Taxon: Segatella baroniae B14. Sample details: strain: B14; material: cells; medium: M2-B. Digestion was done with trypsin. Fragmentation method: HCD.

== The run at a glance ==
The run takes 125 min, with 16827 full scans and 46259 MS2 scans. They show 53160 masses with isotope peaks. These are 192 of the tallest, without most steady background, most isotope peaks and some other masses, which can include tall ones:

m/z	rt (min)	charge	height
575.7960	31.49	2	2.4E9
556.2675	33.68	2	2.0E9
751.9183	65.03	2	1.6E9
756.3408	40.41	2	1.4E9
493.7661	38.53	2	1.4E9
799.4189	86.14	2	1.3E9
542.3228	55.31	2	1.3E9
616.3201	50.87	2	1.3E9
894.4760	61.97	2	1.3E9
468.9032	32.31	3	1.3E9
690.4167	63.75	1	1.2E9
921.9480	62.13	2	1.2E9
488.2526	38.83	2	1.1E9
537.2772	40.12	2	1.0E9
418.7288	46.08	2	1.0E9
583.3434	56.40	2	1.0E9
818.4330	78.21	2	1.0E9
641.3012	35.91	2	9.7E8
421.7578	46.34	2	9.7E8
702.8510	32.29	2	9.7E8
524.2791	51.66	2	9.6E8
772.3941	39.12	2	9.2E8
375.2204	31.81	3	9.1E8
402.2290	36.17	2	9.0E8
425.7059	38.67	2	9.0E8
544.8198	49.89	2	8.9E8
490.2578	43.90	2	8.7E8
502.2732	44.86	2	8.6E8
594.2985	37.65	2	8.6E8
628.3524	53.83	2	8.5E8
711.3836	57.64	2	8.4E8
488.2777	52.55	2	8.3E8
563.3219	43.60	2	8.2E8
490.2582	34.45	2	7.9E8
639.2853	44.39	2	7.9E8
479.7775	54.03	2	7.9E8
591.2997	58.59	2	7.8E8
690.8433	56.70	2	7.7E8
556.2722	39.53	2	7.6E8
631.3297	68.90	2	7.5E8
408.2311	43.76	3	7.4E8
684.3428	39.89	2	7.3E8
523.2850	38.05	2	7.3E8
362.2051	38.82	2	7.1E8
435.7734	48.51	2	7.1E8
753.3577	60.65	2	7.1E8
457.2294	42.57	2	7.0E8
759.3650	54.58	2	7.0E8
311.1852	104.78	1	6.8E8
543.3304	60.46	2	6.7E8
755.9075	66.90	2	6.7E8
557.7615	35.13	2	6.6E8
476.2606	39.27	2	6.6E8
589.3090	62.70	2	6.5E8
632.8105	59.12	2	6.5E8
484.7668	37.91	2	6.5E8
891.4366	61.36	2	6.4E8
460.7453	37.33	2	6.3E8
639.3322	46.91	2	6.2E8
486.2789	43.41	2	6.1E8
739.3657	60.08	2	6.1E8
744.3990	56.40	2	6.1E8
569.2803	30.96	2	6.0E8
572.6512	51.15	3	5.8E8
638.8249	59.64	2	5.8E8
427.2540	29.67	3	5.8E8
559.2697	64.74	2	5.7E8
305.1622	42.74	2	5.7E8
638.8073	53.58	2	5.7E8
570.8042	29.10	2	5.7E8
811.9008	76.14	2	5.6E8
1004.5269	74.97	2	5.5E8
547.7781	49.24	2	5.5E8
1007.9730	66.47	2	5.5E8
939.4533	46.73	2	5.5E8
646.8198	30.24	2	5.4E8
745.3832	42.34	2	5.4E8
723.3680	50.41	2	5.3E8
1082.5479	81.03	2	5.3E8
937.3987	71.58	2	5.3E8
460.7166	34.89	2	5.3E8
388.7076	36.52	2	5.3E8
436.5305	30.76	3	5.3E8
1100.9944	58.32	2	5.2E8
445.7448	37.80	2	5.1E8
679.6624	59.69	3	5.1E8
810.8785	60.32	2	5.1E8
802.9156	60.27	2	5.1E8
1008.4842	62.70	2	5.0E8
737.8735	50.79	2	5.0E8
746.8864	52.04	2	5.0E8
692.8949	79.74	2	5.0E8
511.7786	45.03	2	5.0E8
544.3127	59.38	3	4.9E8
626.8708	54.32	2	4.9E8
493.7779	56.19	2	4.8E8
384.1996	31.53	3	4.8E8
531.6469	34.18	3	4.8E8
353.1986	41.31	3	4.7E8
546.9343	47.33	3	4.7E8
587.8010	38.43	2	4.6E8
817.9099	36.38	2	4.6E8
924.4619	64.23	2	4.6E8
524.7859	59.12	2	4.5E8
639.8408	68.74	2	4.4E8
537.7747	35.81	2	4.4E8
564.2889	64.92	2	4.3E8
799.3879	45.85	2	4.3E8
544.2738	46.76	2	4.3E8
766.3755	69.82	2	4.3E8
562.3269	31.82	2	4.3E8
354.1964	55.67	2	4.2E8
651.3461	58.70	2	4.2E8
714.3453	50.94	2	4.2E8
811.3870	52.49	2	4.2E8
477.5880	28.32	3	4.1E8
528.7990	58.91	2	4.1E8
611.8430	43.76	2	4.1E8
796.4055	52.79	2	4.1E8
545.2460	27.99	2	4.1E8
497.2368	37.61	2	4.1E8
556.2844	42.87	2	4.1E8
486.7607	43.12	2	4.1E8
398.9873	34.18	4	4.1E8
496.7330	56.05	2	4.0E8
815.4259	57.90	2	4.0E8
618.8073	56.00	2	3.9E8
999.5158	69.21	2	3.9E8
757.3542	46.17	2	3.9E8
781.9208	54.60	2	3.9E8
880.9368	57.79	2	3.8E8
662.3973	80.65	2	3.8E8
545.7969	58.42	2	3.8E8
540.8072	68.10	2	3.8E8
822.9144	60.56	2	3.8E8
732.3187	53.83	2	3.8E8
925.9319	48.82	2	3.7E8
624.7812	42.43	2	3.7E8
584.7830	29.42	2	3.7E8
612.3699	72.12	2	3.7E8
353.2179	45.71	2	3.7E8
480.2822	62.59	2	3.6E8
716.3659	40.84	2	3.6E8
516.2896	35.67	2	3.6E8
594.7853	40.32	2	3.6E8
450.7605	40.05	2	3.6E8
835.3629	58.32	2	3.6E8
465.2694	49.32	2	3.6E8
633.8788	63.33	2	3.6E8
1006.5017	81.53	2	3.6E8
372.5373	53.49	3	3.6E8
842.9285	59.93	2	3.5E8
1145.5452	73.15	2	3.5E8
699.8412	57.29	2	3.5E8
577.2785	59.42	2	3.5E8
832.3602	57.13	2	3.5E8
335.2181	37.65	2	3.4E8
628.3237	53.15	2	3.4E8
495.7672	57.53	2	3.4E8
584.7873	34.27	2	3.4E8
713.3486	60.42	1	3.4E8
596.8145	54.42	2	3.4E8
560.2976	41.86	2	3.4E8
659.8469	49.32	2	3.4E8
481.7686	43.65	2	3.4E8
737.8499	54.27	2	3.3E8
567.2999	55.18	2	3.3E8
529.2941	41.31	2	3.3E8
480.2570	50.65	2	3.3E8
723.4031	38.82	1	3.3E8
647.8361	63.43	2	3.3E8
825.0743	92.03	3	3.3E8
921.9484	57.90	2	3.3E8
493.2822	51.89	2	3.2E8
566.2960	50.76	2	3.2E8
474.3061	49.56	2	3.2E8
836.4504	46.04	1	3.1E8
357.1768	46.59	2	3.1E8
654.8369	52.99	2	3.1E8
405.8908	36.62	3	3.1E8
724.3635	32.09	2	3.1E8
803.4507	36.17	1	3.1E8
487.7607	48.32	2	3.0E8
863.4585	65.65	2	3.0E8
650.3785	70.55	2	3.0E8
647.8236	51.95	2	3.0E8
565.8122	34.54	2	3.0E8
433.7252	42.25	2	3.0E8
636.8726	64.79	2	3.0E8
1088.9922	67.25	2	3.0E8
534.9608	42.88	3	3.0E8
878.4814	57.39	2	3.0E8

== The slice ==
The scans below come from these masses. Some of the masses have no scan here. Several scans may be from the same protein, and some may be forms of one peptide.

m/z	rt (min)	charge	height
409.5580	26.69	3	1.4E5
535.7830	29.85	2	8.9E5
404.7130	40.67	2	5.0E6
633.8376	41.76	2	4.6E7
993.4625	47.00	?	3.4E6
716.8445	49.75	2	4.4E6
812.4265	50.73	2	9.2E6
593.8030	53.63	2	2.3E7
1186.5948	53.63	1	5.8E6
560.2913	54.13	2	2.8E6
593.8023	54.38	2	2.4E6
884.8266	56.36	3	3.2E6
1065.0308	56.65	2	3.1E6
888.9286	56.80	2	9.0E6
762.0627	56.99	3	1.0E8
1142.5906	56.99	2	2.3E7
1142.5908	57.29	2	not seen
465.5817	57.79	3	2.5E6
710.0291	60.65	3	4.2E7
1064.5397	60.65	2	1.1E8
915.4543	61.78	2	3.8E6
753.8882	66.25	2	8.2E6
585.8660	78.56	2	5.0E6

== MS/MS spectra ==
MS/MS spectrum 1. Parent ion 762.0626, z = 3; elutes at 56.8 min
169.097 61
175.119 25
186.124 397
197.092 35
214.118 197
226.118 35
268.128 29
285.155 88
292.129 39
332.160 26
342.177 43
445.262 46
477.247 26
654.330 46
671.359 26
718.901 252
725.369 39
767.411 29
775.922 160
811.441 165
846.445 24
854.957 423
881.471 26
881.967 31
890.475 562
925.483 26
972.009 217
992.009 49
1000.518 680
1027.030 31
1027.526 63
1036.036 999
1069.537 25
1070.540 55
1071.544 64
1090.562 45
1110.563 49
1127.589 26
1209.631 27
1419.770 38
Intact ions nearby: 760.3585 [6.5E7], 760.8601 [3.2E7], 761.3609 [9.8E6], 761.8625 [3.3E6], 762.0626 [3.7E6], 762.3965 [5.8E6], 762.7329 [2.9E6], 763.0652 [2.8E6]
Assignments: 175.119 -> y1 | 445.262 -> y3 | 671.359 -> y5 | 1127.589 -> y10 | 718.901 -> y13(2+) | 775.922 -> y14(2+) | 811.441 -> y15(2+) | 854.957 -> y16(2+) | 890.475 -> y17(2+) | 972.009 -> y18(2+) | 1000.518 -> y19(2+) | 1036.036 -> y20(2+) | 214.118 -> b2 | 285.155 -> b3 | 342.177 -> b4 | 654.330 -> y5-NH3 | 725.369 -> y6-NH3 | 925.483 -> y8-NH3 | 1110.563 -> y10-NH3 | 1209.631 -> y11-NH3 | 1419.770 -> y13-NH3 | 767.411 -> y14-NH3(2+) | 846.445 -> y16-NH3(2+) | 881.471 -> y17-H2O(2+) | 881.967 -> y17-NH3(2+) | 992.009 -> y19-NH3(2+) | 1027.030 -> y20-H2O(2+) | 1027.526 -> y20-NH3(2+) | 197.092 -> b2-NH3 | 268.128 -> b3-NH3 | 186.124 -> a2 | 169.097 -> internal-AP | 292.129 -> internal-AGY
Candidates:
1. NVAGYASANPIVNATVAPENRR (prob. 99%)

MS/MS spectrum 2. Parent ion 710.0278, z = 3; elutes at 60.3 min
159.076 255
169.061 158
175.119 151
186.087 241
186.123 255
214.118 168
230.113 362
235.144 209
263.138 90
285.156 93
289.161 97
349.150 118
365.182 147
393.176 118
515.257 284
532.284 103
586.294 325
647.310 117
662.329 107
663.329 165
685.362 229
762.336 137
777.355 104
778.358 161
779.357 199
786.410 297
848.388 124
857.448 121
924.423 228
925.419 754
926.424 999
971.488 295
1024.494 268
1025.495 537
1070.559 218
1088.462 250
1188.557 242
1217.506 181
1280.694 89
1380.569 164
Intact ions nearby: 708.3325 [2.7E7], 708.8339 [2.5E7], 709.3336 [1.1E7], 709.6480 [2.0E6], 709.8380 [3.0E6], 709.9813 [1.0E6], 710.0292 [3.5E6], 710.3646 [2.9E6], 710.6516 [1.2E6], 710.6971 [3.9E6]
Compared with scan 1, the neutral mass is about 156.10 Da lighter. Recurring here: that scan's b2, b3 and y1. Shifted by that mass: that scan's y3 to 289.161 (y2 here), y5 to 515.257 (y4 here), y10 to 971.488 (y9 here).
Assignments: 175.119 -> y1 | 289.161 -> y2 | 515.257 -> y4 | 586.294 -> y5 | 685.362 -> y6 | 786.410 -> y7 | 857.448 -> y8 | 971.488 -> y9 | 1070.559 -> y10 | 1280.694 -> y12 | 214.118 -> b2 | 285.156 -> b3 | 848.388 -> b9 | 186.123 -> a2 | 230.113 -> internal-ASA | 393.176 -> internal-YASA
Candidates:
1. NVAGYASANPIVNATVAPENR (prob. 98%)
Probably mixed in: GQYVEGLYEYYDDNKDR, 3+, precursor 709.65. Ions: 186.087 -> b2 | 349.150 -> b3 | 532.284 -> y4 | 647.310 -> y5 | 762.336 -> y6 | 1088.462 -> y8 | 1217.506 -> y9 | 1380.569 -> y10

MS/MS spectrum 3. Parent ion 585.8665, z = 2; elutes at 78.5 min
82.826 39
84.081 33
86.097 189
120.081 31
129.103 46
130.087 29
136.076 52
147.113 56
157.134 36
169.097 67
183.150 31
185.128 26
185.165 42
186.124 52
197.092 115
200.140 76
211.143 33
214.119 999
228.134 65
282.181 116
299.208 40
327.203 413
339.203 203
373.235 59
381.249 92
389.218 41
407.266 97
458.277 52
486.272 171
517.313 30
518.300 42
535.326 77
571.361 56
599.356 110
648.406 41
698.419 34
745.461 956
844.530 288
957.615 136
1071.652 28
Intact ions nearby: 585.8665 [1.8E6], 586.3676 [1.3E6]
Assignments: 147.113 -> y1 | 407.266 -> y3 | 535.326 -> y4 | 648.406 -> y5 | 745.461 -> y6 | 373.235 -> y6(2+) | 844.530 -> y7 | 957.615 -> y8 | 1071.652 -> y9 | 214.119 -> b2 | 327.203 -> b3 | 129.103 -> y1-H2O | 130.087 -> y1-NH3 | 517.313 -> y4-H2O | 518.300 -> y4-NH3 | 197.092 -> b2-NH3 | 186.124 -> a2 | 299.208 -> a3 | 183.150 -> internal-PL-CO | 200.140 -> internal-NI-CO | 211.143 -> internal-PL | 228.134 -> internal-NI | 339.203 -> internal-PLQ | 389.218 -> internal-LQF | 486.272 -> internal-PLQF | 599.356 -> internal-PLQFL | 84.081 -> imm K-NH3 | 86.097 -> imm L/I | 120.081 -> imm F
Candidates:
1. VNIVPLQFLK (prob. 99%)

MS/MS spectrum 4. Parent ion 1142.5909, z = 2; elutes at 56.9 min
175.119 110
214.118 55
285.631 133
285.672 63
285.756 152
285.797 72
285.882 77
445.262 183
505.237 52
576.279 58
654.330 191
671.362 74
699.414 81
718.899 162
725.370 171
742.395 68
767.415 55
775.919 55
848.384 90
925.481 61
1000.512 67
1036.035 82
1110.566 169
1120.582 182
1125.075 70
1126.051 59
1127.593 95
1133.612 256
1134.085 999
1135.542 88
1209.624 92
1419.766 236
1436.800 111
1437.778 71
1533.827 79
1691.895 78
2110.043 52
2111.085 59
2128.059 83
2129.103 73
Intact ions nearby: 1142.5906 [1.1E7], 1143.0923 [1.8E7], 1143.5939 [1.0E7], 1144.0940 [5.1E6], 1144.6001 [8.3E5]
Same neutral mass as scan 1, in a different charge state and at about the same time. Recurring here: scan 1's y1, y3, y5, y10, y13(2+), y14(2+), y19(2+) and y20(2+).
Assignments: 175.119 -> y1 | 445.262 -> y3 | 671.362 -> y5 | 742.395 -> y6 | 1127.593 -> y10 | 1436.800 -> y13 | 718.899 -> y13(2+) | 775.919 -> y14(2+) | 1000.512 -> y19(2+) | 1036.035 -> y20(2+) | 214.118 -> b2 | 505.237 -> b5 | 576.279 -> b6 | 848.384 -> b9 | 2110.043 -> b21 | 654.330 -> y5-NH3 | 725.370 -> y6-NH3 | 925.481 -> y8-NH3 | 1110.566 -> y10-NH3 | 1209.624 -> y11-NH3 | 1419.766 -> y13-NH3 | 1533.827 -> y14-NH3 | 767.415 -> y14-NH3(2+) | 1691.895 -> y16-NH3 | 1134.085 -> precursor-NH3(2+)
Candidates:
1. NVAGYASANPIVNATVAPENRR (prob. 99%)

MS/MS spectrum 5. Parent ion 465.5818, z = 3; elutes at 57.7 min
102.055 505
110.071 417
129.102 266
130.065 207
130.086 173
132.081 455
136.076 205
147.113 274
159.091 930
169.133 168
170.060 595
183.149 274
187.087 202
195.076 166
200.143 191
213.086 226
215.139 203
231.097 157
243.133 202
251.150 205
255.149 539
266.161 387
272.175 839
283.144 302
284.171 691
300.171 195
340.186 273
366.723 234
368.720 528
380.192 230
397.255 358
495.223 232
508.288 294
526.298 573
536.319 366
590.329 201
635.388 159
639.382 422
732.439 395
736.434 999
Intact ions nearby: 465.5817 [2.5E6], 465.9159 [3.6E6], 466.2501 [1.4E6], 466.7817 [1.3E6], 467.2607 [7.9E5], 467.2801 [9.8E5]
Assignments: 147.113 -> y1 | 284.171 -> y2 | 397.255 -> y3 | 526.298 -> y4 | 639.382 -> y5 | 736.434 -> y6 | 368.720 -> y6(2+) | 300.171 -> b2 | 129.102 -> y1-H2O | 130.086 -> y1-NH3 | 266.161 -> y2-H2O | 508.288 -> y4-H2O | 272.175 -> a2 | 213.086 -> internal-ET-H2O | 215.139 -> internal-IE-CO | 231.097 -> internal-ET | 243.133 -> internal-IE | 251.150 -> internal-IH | 340.186 -> internal-EPL | 380.192 -> internal-EIH | 590.329 -> internal-PLEIH | 102.055 -> imm E | 110.071 -> imm H | 159.091 -> imm W
Candidates:
1. WIETEPLEIHK (prob. 99%)

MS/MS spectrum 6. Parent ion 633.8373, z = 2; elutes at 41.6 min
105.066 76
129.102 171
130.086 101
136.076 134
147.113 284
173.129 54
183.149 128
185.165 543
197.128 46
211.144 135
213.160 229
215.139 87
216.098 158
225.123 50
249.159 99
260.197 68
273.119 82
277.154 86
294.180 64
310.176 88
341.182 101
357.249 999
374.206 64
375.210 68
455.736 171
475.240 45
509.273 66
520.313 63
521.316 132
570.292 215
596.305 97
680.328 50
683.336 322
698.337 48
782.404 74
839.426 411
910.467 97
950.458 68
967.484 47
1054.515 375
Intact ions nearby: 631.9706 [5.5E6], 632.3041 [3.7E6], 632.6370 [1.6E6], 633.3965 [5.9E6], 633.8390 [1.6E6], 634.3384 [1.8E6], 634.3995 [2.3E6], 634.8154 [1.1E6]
Assignments: 147.113 -> y1 | 294.180 -> y2 | 509.273 -> y4 | 596.305 -> y5 | 683.336 -> y6 | 782.404 -> y7 | 839.426 -> y8 | 967.484 -> y9 | 1054.515 -> y10 | 213.160 -> b2 | 129.102 -> y1-H2O | 130.086 -> y1-NH3 | 277.154 -> y2-NH3 | 950.458 -> y9-NH3 | 475.240 -> y9-H2O(2+) | 185.165 -> a2 | 216.098 -> internal-SQ | 273.119 -> internal-SQG
Candidates:
1. LVSQGVSSSQFK (prob. 99%)

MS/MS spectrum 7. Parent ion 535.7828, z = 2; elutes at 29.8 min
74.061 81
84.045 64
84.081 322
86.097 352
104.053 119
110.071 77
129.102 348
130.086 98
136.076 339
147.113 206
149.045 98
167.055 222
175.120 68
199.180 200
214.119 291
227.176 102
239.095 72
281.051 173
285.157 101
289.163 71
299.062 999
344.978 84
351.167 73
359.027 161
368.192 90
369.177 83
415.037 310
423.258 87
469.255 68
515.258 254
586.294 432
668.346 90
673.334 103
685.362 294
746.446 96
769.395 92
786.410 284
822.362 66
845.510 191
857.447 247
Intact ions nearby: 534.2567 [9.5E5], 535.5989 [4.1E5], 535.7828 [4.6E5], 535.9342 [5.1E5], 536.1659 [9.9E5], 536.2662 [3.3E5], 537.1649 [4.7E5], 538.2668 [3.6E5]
Relative to scan 2, the neutral mass is about 1057.51 Da lighter. The peaks in common include that scan's y1, y2, y4, y5, y6, y7 and y8.
Assignments: 175.120 -> y1 | 289.163 -> y2 | 515.258 -> y4 | 586.294 -> y5 | 685.362 -> y6 | 786.410 -> y7 | 857.447 -> y8 | 214.119 -> b2 | 285.157 -> b3 | 368.192 -> b4-H2O | 369.177 -> b4-NH3 | 74.061 -> imm T | 84.045 -> imm E-H2O
Candidates:
1. VNATVAPENR (prob. 99%)

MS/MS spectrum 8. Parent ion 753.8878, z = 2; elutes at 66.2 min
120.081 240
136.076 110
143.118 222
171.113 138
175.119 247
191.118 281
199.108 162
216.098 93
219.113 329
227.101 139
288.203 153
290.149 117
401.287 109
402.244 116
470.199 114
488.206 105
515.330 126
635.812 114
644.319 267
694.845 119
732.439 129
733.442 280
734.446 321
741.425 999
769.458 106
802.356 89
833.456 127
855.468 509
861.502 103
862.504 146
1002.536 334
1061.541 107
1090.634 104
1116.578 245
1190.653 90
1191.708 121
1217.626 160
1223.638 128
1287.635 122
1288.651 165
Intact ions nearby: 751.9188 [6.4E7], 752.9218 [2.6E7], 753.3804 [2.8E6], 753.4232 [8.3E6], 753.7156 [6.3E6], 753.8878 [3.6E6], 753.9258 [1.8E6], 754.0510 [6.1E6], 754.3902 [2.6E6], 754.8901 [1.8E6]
Assignments: 175.119 -> y1 | 288.203 -> y2 | 402.244 -> y3 | 515.330 -> y4 | 741.425 -> y6 | 855.468 -> y7 | 1002.536 -> y8 | 1116.578 -> y9 | 1217.626 -> y10 | 219.113 -> b2 | 290.149 -> b3 | 191.118 -> a2 | 199.108 -> internal-PE-CO | 216.098 -> internal-TN | 227.101 -> internal-PE | 120.081 -> imm F
Candidates:
1. AFATNFNPEINIR (prob. 99%)
Probably mixed in: GIIDSEVGVTPENNGEM(ox)VILR, 3+, precursor 753.38. Ions: 171.113 -> b2 | 401.287 -> y3 | 833.456 -> y7 | 1061.541 -> y9 | 1287.635 -> y11

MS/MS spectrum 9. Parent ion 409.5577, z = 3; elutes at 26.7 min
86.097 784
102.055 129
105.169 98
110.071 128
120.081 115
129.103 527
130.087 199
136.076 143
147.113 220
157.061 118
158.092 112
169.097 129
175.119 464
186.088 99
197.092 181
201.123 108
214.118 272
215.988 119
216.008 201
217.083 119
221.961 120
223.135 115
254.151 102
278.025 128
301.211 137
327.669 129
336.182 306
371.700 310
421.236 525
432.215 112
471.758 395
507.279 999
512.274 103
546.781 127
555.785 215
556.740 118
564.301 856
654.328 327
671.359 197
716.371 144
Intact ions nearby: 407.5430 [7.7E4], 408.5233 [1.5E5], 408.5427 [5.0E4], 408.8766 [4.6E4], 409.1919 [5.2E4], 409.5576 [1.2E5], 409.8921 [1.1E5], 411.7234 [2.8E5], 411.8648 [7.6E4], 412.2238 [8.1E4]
Relative to scan 7, the neutral mass is about 156.10 Da heavier. Shared peaks include that scan's b2 and y1. Moved by the same mass: that scan's y4 to 671.359 (y5 here).
Assignments: 175.119 -> y1 | 223.135 -> y3(2+) | 671.359 -> y5 | 336.182 -> y5(2+) | 371.700 -> y6(2+) | 421.236 -> y7(2+) | 471.758 -> y8(2+) | 507.279 -> y9(2+) | 564.301 -> y10(2+) | 214.118 -> b2 | 158.092 -> y1-NH3 | 654.328 -> y5-NH3 | 327.669 -> y5-NH3(2+) | 555.785 -> y10-NH3(2+) | 197.092 -> b2-NH3 | 169.097 -> internal-AP | 186.088 -> internal-NA | 201.123 -> internal-TV | 102.055 -> imm E
Candidates:
1. VNATVAPENRR (prob. 99%)

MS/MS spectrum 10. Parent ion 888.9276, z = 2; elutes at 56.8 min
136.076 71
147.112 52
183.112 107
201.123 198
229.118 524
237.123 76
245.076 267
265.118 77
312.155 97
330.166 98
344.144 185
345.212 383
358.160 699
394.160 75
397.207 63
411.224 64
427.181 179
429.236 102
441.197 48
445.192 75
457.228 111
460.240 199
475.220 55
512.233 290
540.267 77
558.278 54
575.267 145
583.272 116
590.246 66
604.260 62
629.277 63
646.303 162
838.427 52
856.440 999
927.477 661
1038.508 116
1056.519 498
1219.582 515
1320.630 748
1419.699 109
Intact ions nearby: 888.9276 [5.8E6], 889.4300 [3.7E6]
Assignments: 147.112 -> y1 | 345.212 -> y3 | 460.240 -> y4 | 575.267 -> y5 | 646.303 -> y6 | 856.440 -> y8 | 927.477 -> y9 | 1056.519 -> y10 | 1219.582 -> y11 | 1320.630 -> y12 | 1419.699 -> y13 | 229.118 -> b2 | 358.160 -> b3 | 457.228 -> b4 | 558.278 -> b5 | 629.277 -> y6-NH3 | 838.427 -> y8-H2O | 1038.508 -> y10-H2O | 540.267 -> b5-H2O | 201.123 -> a2 | 330.166 -> a3 | 429.236 -> a4 | 237.123 -> internal-TY-CO | 245.076 -> internal-DE | 265.118 -> internal-TY | 344.144 -> internal-DEV | 394.160 -> internal-TYE | 397.207 -> internal-PLAD | 411.224 -> internal-EAPL | 445.192 -> internal-DEVT | 512.233 -> internal-PLADD | 136.076 -> imm Y
Candidates:
1. IDEVTYEAPLADDPTK (prob. 99%)

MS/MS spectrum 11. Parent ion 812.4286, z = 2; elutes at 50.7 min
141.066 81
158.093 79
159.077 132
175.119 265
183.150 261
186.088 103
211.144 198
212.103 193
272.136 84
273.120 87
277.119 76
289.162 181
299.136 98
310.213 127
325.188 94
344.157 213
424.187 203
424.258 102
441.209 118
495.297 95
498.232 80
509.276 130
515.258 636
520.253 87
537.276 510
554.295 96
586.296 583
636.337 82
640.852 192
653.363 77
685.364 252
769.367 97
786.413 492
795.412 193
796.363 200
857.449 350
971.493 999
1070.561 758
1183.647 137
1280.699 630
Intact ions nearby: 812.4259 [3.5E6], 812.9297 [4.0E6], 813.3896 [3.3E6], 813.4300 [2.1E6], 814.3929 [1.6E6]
Against scan 2, the neutral mass is about 504.22 Da lighter. Shared peaks include that scan's y4, y5, y6, y7, y8, y9, y10 and y12.
Assignments: 175.119 -> y1 | 289.162 -> y2 | 515.258 -> y4 | 586.296 -> y5 | 685.364 -> y6 | 786.413 -> y7 | 857.449 -> y8 | 971.493 -> y9 | 1070.561 -> y10 | 1183.647 -> y11 | 1280.699 -> y12 | 640.852 -> y12(2+) | 159.077 -> b2 | 344.157 -> b4 | 441.209 -> b5 | 554.295 -> b6 | 653.363 -> b7 | 158.093 -> y1-NH3 | 272.136 -> y2-NH3 | 498.232 -> y4-NH3 | 141.066 -> b2-H2O | 212.103 -> b3-H2O | 424.187 -> b5-NH3 | 636.337 -> b7-NH3 | 183.150 -> internal-PI-CO | 186.088 -> internal-AN | 211.144 -> internal-PI | 273.120 -> internal-SAN | 310.213 -> internal-PIV | 325.188 -> internal-NPI | 424.258 -> internal-NPIV | 495.297 -> internal-PIVNA
Candidates:
1. ASANPIVNATVAPENR (prob. 99%)

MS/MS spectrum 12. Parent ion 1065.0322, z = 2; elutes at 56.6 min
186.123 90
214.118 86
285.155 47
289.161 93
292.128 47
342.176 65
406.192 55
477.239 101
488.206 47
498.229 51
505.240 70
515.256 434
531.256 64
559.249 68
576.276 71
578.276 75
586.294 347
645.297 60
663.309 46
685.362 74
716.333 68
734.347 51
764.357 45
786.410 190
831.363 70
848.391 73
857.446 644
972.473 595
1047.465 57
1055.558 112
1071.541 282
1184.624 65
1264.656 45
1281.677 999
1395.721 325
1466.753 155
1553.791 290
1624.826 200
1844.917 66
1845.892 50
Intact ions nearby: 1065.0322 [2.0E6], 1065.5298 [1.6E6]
Against scan 2, this peptide measures about 0.99 Da heavier. Shared peaks include that scan's b3, b9, y2, y4, y5, y6, y7 and y8. Shifted by that mass: that scan's y9 to 972.473, y10 to 1071.541, y12 to 1281.677.
Assignments: 289.161 -> y2 | 515.256 -> y4 | 586.294 -> y5 | 685.362 -> y6 | 786.410 -> y7 | 857.446 -> y8 | 972.473 -> y9 | 1071.541 -> y10 | 1184.624 -> y11 | 1281.677 -> y12 | 1395.721 -> y13 | 1466.753 -> y14 | 1553.791 -> y15 | 1624.826 -> y16 | 1844.917 -> y18 | 214.118 -> b2 | 285.155 -> b3 | 342.176 -> b4 | 505.240 -> b5 | 576.276 -> b6 | 663.309 -> b7 | 734.347 -> b8 | 848.391 -> b9 | 498.229 -> y4-NH3 | 1264.656 -> y12-NH3 | 559.249 -> b6-NH3 | 645.297 -> b7-H2O | 716.333 -> b8-H2O | 831.363 -> b9-NH3 | 186.123 -> a2 | 292.128 -> internal-AGY
Candidates:
1. NVAGYASANPIVN(deam)ATVAPENR (prob. 99%)

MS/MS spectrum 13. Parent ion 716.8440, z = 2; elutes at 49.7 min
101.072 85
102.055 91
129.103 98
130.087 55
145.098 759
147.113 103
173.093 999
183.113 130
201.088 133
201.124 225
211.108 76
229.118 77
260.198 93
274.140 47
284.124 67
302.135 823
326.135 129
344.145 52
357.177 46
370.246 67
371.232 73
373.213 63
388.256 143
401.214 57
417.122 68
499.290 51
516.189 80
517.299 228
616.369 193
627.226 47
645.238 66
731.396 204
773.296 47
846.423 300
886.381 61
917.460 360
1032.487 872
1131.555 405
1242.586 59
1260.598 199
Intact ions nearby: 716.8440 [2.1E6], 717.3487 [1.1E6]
Assignments: 147.113 -> y1 | 260.198 -> y2 | 388.256 -> y3 | 517.299 -> y4 | 616.369 -> y5 | 731.396 -> y6 | 846.423 -> y7 | 917.460 -> y8 | 1032.487 -> y9 | 1131.555 -> y10 | 1260.598 -> y11 | 173.093 -> b2 | 302.135 -> b3 | 129.103 -> y1-H2O | 130.087 -> y1-NH3 | 370.246 -> y3-H2O | 371.232 -> y3-NH3 | 499.290 -> y4-H2O | 1242.586 -> y11-H2O | 284.124 -> b3-H2O | 145.098 -> a2 | 274.140 -> a3 | 201.088 -> internal-AE | 201.124 -> internal-EV-CO | 211.108 -> internal-EV-H2O | 229.118 -> internal-EV | 326.135 -> internal-EVD-H2O | 344.145 -> internal-EVD | 357.177 -> internal-VEQ | 101.072 -> imm Q | 102.055 -> imm E
Candidates:
1. TAEVDADDVEQLK (prob. 99%)

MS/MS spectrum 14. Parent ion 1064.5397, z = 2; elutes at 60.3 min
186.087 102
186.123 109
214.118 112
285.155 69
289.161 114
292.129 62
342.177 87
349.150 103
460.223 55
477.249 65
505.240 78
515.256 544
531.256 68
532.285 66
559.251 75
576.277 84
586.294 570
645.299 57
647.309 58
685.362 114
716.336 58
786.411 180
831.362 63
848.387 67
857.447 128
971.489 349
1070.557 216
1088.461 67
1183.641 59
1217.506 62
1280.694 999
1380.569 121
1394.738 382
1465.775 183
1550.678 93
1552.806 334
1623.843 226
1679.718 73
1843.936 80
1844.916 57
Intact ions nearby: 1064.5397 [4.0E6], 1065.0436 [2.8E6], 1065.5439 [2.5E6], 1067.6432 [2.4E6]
Same neutral mass as scan 2, in a different charge state and at about the same time. Shared peaks include that scan's y4, y5, y6, y7, y8, y9, y10 and y12.
Assignments: 289.161 -> y2 | 515.256 -> y4 | 586.294 -> y5 | 685.362 -> y6 | 786.411 -> y7 | 857.447 -> y8 | 971.489 -> y9 | 1070.557 -> y10 | 1183.641 -> y11 | 1280.694 -> y12 | 1394.738 -> y13 | 1465.775 -> y14 | 1552.806 -> y15 | 1623.843 -> y16 | 1843.936 -> y18 | 214.118 -> b2 | 285.155 -> b3 | 342.177 -> b4 | 505.240 -> b5 | 576.277 -> b6 | 848.387 -> b9 | 559.251 -> b6-NH3 | 645.299 -> b7-H2O | 716.336 -> b8-H2O | 831.362 -> b9-NH3 | 186.123 -> a2 | 186.087 -> internal-AN | 292.129 -> internal-AGY
Candidates:
1. NVAGYASANPIVNATVAPENR (prob. 99%)

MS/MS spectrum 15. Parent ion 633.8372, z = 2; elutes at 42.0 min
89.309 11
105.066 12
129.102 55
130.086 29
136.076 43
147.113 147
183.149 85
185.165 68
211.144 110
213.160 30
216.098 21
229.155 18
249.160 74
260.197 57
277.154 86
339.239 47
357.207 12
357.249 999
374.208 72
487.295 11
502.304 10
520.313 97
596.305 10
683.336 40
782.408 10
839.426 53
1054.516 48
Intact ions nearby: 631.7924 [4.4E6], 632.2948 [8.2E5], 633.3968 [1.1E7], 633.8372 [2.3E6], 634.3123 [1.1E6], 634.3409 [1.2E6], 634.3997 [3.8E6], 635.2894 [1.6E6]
The same precursor as scan 6 and at about the same time. Shared peaks include scan 6's b2, y1, y5, y6, y7, y8 and y10.
Assignments: 147.113 -> y1 | 596.305 -> y5 | 683.336 -> y6 | 782.408 -> y7 | 839.426 -> y8 | 1054.516 -> y10 | 213.160 -> b2 | 129.102 -> y1-H2O | 130.086 -> y1-NH3 | 277.154 -> y2-NH3 | 185.165 -> a2
Candidates:
1. LVSQGVSSSQFK (prob. 99%)

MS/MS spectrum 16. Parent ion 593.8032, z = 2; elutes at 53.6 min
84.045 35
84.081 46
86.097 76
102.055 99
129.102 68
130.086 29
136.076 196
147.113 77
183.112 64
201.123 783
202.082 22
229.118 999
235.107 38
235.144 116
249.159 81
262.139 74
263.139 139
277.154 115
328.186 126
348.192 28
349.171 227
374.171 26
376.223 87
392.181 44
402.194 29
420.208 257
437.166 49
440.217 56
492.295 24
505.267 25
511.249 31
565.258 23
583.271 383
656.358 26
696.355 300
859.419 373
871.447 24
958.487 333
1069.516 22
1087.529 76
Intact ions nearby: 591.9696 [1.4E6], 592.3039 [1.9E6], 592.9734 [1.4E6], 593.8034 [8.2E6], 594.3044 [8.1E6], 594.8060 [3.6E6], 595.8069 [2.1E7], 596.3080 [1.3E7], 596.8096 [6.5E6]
Assignments: 147.113 -> y1 | 262.139 -> y2 | 349.171 -> y3 | 420.208 -> y4 | 583.271 -> y5 | 696.355 -> y6 | 859.419 -> y7 | 958.487 -> y8 | 1087.529 -> y9 | 229.118 -> b2 | 328.186 -> b3 | 129.102 -> y1-H2O | 130.086 -> y1-NH3 | 402.194 -> y4-H2O | 565.258 -> y5-H2O | 1069.516 -> y9-H2O | 201.123 -> a2 | 235.107 -> internal-YA | 235.144 -> internal-VY-CO | 249.159 -> internal-YL-CO | 263.139 -> internal-VY | 277.154 -> internal-YL | 348.192 -> internal-LYA | 374.171 -> internal-EVY-H2O | 376.223 -> internal-VYL | 392.181 -> internal-EVY | 437.166 -> internal-YASD | 440.217 -> internal-YLY | 505.267 -> internal-EVYL | 84.045 -> imm E-H2O | 84.081 -> imm K-NH3 | 86.097 -> imm L/I | 102.055 -> imm E | 136.076 -> imm Y
Candidates:
1. VEVYLYASDK (prob. 99%)

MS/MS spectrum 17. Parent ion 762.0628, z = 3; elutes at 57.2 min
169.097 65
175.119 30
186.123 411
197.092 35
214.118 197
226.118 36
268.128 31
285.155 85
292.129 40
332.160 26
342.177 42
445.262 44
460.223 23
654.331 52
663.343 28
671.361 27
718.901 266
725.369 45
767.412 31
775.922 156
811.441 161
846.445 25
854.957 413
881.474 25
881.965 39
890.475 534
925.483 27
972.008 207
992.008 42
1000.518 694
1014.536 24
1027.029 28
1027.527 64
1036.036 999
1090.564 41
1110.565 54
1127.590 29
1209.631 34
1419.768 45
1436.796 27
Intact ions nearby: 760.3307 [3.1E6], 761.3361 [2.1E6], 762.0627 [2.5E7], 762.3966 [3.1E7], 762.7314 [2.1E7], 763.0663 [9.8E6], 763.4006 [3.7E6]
Same precursor as scan 1 and at about the same time. Recurring here: that scan's y13(2+), y14(2+), y15(2+), y16(2+), y17(2+), y18(2+), y19(2+) and y20(2+).
Assignments: 175.119 -> y1 | 445.262 -> y3 | 671.361 -> y5 | 1127.590 -> y10 | 1436.796 -> y13 | 718.901 -> y13(2+) | 775.922 -> y14(2+) | 811.441 -> y15(2+) | 854.957 -> y16(2+) | 890.475 -> y17(2+) | 972.008 -> y18(2+) | 1000.518 -> y19(2+) | 1036.036 -> y20(2+) | 214.118 -> b2 | 285.155 -> b3 | 342.177 -> b4 | 654.331 -> y5-NH3 | 725.369 -> y6-NH3 | 925.483 -> y8-NH3 | 1110.565 -> y10-NH3 | 1209.631 -> y11-NH3 | 1419.768 -> y13-NH3 | 767.412 -> y14-NH3(2+) | 846.445 -> y16-NH3(2+) | 881.474 -> y17-H2O(2+) | 881.965 -> y17-NH3(2+) | 992.008 -> y19-NH3(2+) | 1027.029 -> y20-H2O(2+) | 1027.527 -> y20-NH3(2+) | 197.092 -> b2-NH3 | 268.128 -> b3-NH3 | 186.123 -> a2 | 169.097 -> internal-AP | 292.129 -> internal-AGY
Candidates:
1. NVAGYASANPIVNATVAPENRR (prob. 99%)

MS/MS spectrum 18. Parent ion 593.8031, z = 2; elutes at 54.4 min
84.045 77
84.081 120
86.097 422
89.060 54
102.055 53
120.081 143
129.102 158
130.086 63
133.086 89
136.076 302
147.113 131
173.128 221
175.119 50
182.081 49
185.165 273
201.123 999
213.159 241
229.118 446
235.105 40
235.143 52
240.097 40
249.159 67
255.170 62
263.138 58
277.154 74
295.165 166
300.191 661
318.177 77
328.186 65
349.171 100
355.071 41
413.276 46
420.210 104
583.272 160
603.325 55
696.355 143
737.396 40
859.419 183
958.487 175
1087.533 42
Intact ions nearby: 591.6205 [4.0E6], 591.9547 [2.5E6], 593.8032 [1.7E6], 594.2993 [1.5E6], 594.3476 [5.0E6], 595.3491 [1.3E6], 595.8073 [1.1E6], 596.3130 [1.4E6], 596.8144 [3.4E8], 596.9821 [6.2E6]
Same precursor as scan 16. The peaks in common include scan 16's y1, y3, y4, y5, y6, y7, y8 and y9.
Assignments: 147.113 -> y1 | 349.171 -> y3 | 420.210 -> y4 | 583.272 -> y5 | 696.355 -> y6 | 859.419 -> y7 | 958.487 -> y8 | 1087.533 -> y9 | 229.118 -> b2 | 328.186 -> b3 | 129.102 -> y1-H2O | 130.086 -> y1-NH3 | 201.123 -> a2 | 300.191 -> a3 | 235.105 -> internal-YA | 235.143 -> internal-VY-CO | 249.159 -> internal-YL-CO | 263.138 -> internal-VY | 277.154 -> internal-YL | 84.045 -> imm E-H2O | 84.081 -> imm K-NH3 | 86.097 -> imm L/I | 102.055 -> imm E | 136.076 -> imm Y
Candidates:
1. VEVYLYASDK (prob. 99%)

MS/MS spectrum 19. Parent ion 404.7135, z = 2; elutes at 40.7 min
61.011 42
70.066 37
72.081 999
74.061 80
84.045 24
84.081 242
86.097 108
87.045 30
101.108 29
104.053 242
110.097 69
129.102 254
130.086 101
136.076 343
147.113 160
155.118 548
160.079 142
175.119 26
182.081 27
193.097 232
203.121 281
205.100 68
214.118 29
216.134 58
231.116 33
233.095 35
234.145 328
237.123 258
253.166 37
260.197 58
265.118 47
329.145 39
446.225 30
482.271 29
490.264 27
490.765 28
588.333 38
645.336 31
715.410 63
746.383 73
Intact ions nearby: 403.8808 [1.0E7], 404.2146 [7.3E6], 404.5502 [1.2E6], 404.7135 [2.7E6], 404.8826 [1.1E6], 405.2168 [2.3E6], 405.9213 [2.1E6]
Assignments: 147.113 -> y1 | 260.197 -> y2 | 588.333 -> y5 | 129.102 -> y1-H2O | 130.086 -> y1-NH3 | 193.097 -> a2 | 329.145 -> internal-NVD | 72.081 -> imm V | 84.081 -> imm K-NH3 | 86.097 -> imm L/I | 101.108 -> imm K | 136.076 -> imm Y
Candidates:
1. GYNVDIK (prob. 95%)

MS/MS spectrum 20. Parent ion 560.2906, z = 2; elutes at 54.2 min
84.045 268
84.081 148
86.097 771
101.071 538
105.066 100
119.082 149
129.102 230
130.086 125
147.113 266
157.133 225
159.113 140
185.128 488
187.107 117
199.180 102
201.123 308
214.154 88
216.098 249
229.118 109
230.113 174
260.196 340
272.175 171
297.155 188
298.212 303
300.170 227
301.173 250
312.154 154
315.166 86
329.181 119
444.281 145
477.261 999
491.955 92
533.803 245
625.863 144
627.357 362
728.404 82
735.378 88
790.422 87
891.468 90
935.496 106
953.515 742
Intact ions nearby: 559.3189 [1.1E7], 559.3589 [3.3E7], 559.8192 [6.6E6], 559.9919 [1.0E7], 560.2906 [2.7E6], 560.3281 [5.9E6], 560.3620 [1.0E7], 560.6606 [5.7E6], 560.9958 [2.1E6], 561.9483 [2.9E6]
Assignments: 627.357 -> y6 | 790.422 -> y7 | 891.468 -> y8 | 229.118 -> b2 | 312.154 -> b3-H2O | 201.123 -> a2 | 86.097 -> imm L/I
Candidates:
1. DLTYPNIGAR (prob. 90%)

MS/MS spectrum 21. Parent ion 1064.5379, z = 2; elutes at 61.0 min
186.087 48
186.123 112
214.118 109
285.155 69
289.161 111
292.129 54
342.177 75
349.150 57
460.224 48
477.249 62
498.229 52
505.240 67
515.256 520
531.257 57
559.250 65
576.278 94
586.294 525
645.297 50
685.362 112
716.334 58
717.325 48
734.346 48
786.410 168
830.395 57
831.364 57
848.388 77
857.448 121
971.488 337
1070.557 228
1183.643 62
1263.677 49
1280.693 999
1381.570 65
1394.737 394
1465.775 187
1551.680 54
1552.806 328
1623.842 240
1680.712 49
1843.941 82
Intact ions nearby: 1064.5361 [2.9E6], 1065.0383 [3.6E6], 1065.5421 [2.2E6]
Same neutral mass as scan 2, at another charge. Shared peaks include that scan's y4, y5, y6, y7, y8, y9, y10 and y12.
Assignments: 289.161 -> y2 | 515.256 -> y4 | 586.294 -> y5 | 685.362 -> y6 | 786.410 -> y7 | 857.448 -> y8 | 971.488 -> y9 | 1070.557 -> y10 | 1183.643 -> y11 | 1280.693 -> y12 | 1394.737 -> y13 | 1465.775 -> y14 | 1552.806 -> y15 | 1623.842 -> y16 | 1843.941 -> y18 | 214.118 -> b2 | 285.155 -> b3 | 342.177 -> b4 | 505.240 -> b5 | 576.278 -> b6 | 734.346 -> b8 | 848.388 -> b9 | 498.229 -> y4-NH3 | 1263.677 -> y12-NH3 | 559.250 -> b6-NH3 | 645.297 -> b7-H2O | 716.334 -> b8-H2O | 717.325 -> b8-NH3 | 831.364 -> b9-NH3 | 186.123 -> a2 | 186.087 -> internal-AN | 292.129 -> internal-AGY
Candidates:
1. NVAGYASANPIVNATVAPENR (prob. 99%)

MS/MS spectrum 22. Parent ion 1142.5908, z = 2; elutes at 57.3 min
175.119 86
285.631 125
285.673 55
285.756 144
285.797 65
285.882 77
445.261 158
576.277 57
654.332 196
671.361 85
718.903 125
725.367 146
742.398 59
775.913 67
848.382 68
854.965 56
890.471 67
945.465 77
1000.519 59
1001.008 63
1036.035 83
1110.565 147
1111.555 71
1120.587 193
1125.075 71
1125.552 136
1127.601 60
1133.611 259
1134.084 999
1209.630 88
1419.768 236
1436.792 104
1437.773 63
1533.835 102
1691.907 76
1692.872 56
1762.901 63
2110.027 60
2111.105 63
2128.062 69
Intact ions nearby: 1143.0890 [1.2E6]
Same precursor as scan 4 and at about the same time. Recurring here: that scan's y5, y6, y10, y13, y13(2+), y14(2+), y19(2+) and y20(2+).
Assignments: 175.119 -> y1 | 445.261 -> y3 | 671.361 -> y5 | 742.398 -> y6 | 1127.601 -> y10 | 1436.792 -> y13 | 718.903 -> y13(2+) | 775.913 -> y14(2+) | 854.965 -> y16(2+) | 890.471 -> y17(2+) | 1000.519 -> y19(2+) | 1036.035 -> y20(2+) | 576.277 -> b6 | 848.382 -> b9 | 2110.027 -> b21 | 654.332 -> y5-NH3 | 725.367 -> y6-NH3 | 1110.565 -> y10-NH3 | 1209.630 -> y11-NH3 | 1419.768 -> y13-NH3 | 1533.835 -> y14-NH3 | 1691.907 -> y16-NH3 | 1762.901 -> y17-NH3 | 1692.872 -> b18-H2O | 1134.084 -> precursor-NH3(2+)
Candidates:
1. NVAGYASANPIVNATVAPENRR (prob. 99%)

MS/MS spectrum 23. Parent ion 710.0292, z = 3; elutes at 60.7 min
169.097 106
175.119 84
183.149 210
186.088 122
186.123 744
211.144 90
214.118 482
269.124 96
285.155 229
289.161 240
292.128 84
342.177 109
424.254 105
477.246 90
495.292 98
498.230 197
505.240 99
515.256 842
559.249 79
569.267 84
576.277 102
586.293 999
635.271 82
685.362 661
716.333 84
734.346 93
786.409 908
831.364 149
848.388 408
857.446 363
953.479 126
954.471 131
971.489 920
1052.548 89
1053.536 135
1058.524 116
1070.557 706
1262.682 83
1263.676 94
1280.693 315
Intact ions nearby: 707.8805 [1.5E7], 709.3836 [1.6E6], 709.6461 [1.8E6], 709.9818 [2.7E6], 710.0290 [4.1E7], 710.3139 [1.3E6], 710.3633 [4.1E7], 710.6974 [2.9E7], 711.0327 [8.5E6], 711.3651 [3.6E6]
The same neutral mass as scan 14, in a different charge state and at about the same time. The peaks in common include scan 14's y4, y5, y6, y7, y8, y9, y10 and y12.
Assignments: 175.119 -> y1 | 289.161 -> y2 | 515.256 -> y4 | 586.293 -> y5 | 685.362 -> y6 | 786.409 -> y7 | 857.446 -> y8 | 971.489 -> y9 | 1070.557 -> y10 | 1280.693 -> y12 | 214.118 -> b2 | 285.155 -> b3 | 342.177 -> b4 | 505.240 -> b5 | 576.277 -> b6 | 734.346 -> b8 | 848.388 -> b9 | 1058.524 -> b11 | 498.230 -> y4-NH3 | 569.267 -> y5-NH3 | 953.479 -> y9-H2O | 954.471 -> y9-NH3 | 477.246 -> y9-H2O(2+) | 1052.548 -> y10-H2O | 1053.536 -> y10-NH3 | 1262.682 -> y12-H2O | 1263.676 -> y12-NH3 | 559.249 -> b6-NH3 | 716.333 -> b8-H2O | 831.364 -> b9-NH3 | 186.123 -> a2 | 169.097 -> internal-AP | 183.149 -> internal-PI-CO | 186.088 -> internal-AN | 211.144 -> internal-PI | 292.128 -> internal-AGY | 424.254 -> internal-NPIV | 495.292 -> internal-PIVNA
Candidates:
1. NVAGYASANPIVNATVAPENR (prob. 99%)

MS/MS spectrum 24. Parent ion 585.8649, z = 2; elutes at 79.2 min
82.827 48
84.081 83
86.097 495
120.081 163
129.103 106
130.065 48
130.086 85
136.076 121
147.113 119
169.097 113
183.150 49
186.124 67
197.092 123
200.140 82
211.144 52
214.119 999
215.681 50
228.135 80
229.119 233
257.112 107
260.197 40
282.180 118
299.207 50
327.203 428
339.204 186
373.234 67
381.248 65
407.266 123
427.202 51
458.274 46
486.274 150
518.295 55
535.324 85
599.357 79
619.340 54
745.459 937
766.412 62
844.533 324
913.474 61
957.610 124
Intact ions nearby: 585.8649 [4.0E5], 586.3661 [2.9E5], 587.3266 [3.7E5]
Same precursor as scan 3. Recurring here: that scan's b3, y1, y3, y4, y6, y6(2+), y7 and y8.
Assignments: 147.113 -> y1 | 260.197 -> y2 | 407.266 -> y3 | 535.324 -> y4 | 745.459 -> y6 | 373.234 -> y6(2+) | 844.533 -> y7 | 957.610 -> y8 | 214.119 -> b2 | 327.203 -> b3 | 129.103 -> y1-H2O | 130.086 -> y1-NH3 | 518.295 -> y4-NH3 | 197.092 -> b2-NH3 | 186.124 -> a2 | 299.207 -> a3 | 183.150 -> internal-PL-CO | 200.140 -> internal-NI-CO | 211.144 -> internal-PL | 228.135 -> internal-NI | 339.204 -> internal-PLQ | 486.274 -> internal-PLQF | 599.357 -> internal-PLQFL | 84.081 -> imm K-NH3 | 86.097 -> imm L/I | 120.081 -> imm F
Candidates:
1. VNIVPLQFLK (prob. 99%)

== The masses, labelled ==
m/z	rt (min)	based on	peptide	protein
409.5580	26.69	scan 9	VNATVAPENRR	Immunogenic 23 kDa lipoprotein PG3 (D8DWB4)
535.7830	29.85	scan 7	VNATVAPENR	Immunogenic 23 kDa lipoprotein PG3 (D8DWB4)
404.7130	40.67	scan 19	GYNVDIK	Saccharopine dehydrogenase (D8DYF8)
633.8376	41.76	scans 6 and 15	LVSQGVSSSQFK	Immunogenic 23 kDa lipoprotein PG3 (D8DWB4)
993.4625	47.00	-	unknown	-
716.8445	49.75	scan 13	TAEVDADDVEQLK	Saccharopine dehydrogenase (D8DYF8)
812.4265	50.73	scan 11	ASANPIVNATVAPENR	Immunogenic 23 kDa lipoprotein PG3 (D8DWB4)
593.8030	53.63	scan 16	VEVYLYASDK	Immunogenic 23 kDa lipoprotein PG3 (D8DWB4)
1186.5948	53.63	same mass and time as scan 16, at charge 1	VEVYLYASDK	Immunogenic 23 kDa lipoprotein PG3 (D8DWB4)
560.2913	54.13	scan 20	DLTYPNIGAR	Saccharopine dehydrogenase (D8DYF8)
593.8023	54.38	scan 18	VEVYLYASDK	Immunogenic 23 kDa lipoprotein PG3 (D8DWB4)
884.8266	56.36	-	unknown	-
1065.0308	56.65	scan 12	NVAGYASANPIVN(deam)ATVAPENR	Immunogenic 23 kDa lipoprotein PG3 (D8DWB4)
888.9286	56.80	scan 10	IDEVTYEAPLADDPTK	Saccharopine dehydrogenase (D8DYF8)
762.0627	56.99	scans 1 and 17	NVAGYASANPIVNATVAPENRR	Immunogenic 23 kDa lipoprotein PG3 (D8DWB4)
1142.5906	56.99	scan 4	NVAGYASANPIVNATVAPENRR	Immunogenic 23 kDa lipoprotein PG3 (D8DWB4)
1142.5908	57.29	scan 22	NVAGYASANPIVNATVAPENRR	Immunogenic 23 kDa lipoprotein PG3 (D8DWB4)
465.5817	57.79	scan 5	WIETEPLEIHK	Saccharopine dehydrogenase (D8DYF8)
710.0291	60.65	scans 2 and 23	NVAGYASANPIVNATVAPENR	Immunogenic 23 kDa lipoprotein PG3 (D8DWB4)
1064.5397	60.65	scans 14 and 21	NVAGYASANPIVNATVAPENR	Immunogenic 23 kDa lipoprotein PG3 (D8DWB4)
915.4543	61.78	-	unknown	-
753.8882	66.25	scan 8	AFATNFNPEINIR	Saccharopine dehydrogenase (D8DYF8)
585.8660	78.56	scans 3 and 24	VNIVPLQFLK	Saccharopine dehydrogenase (D8DYF8)

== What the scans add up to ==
- Scans 1, 2, 4, 6, 7, 9, 11, 12, 14, 15, 16, 17, 18, 21, 22 and 23: 7 peptides of Immunogenic 23 kDa lipoprotein PG3 (PBR_1942, D8DWB4, Segatella baroniae). These scans cover residues 175-218 of its 229 residues.
- Scans 3, 5, 8, 10, 13, 19, 20 and 24: 7 peptides of Saccharopine dehydrogenase (PBR_0698, D8DYF8, Segatella baroniae). These scans cover residues 51-70, 179-191, 205-225, 273-288 and 292-301 of its 412 residues.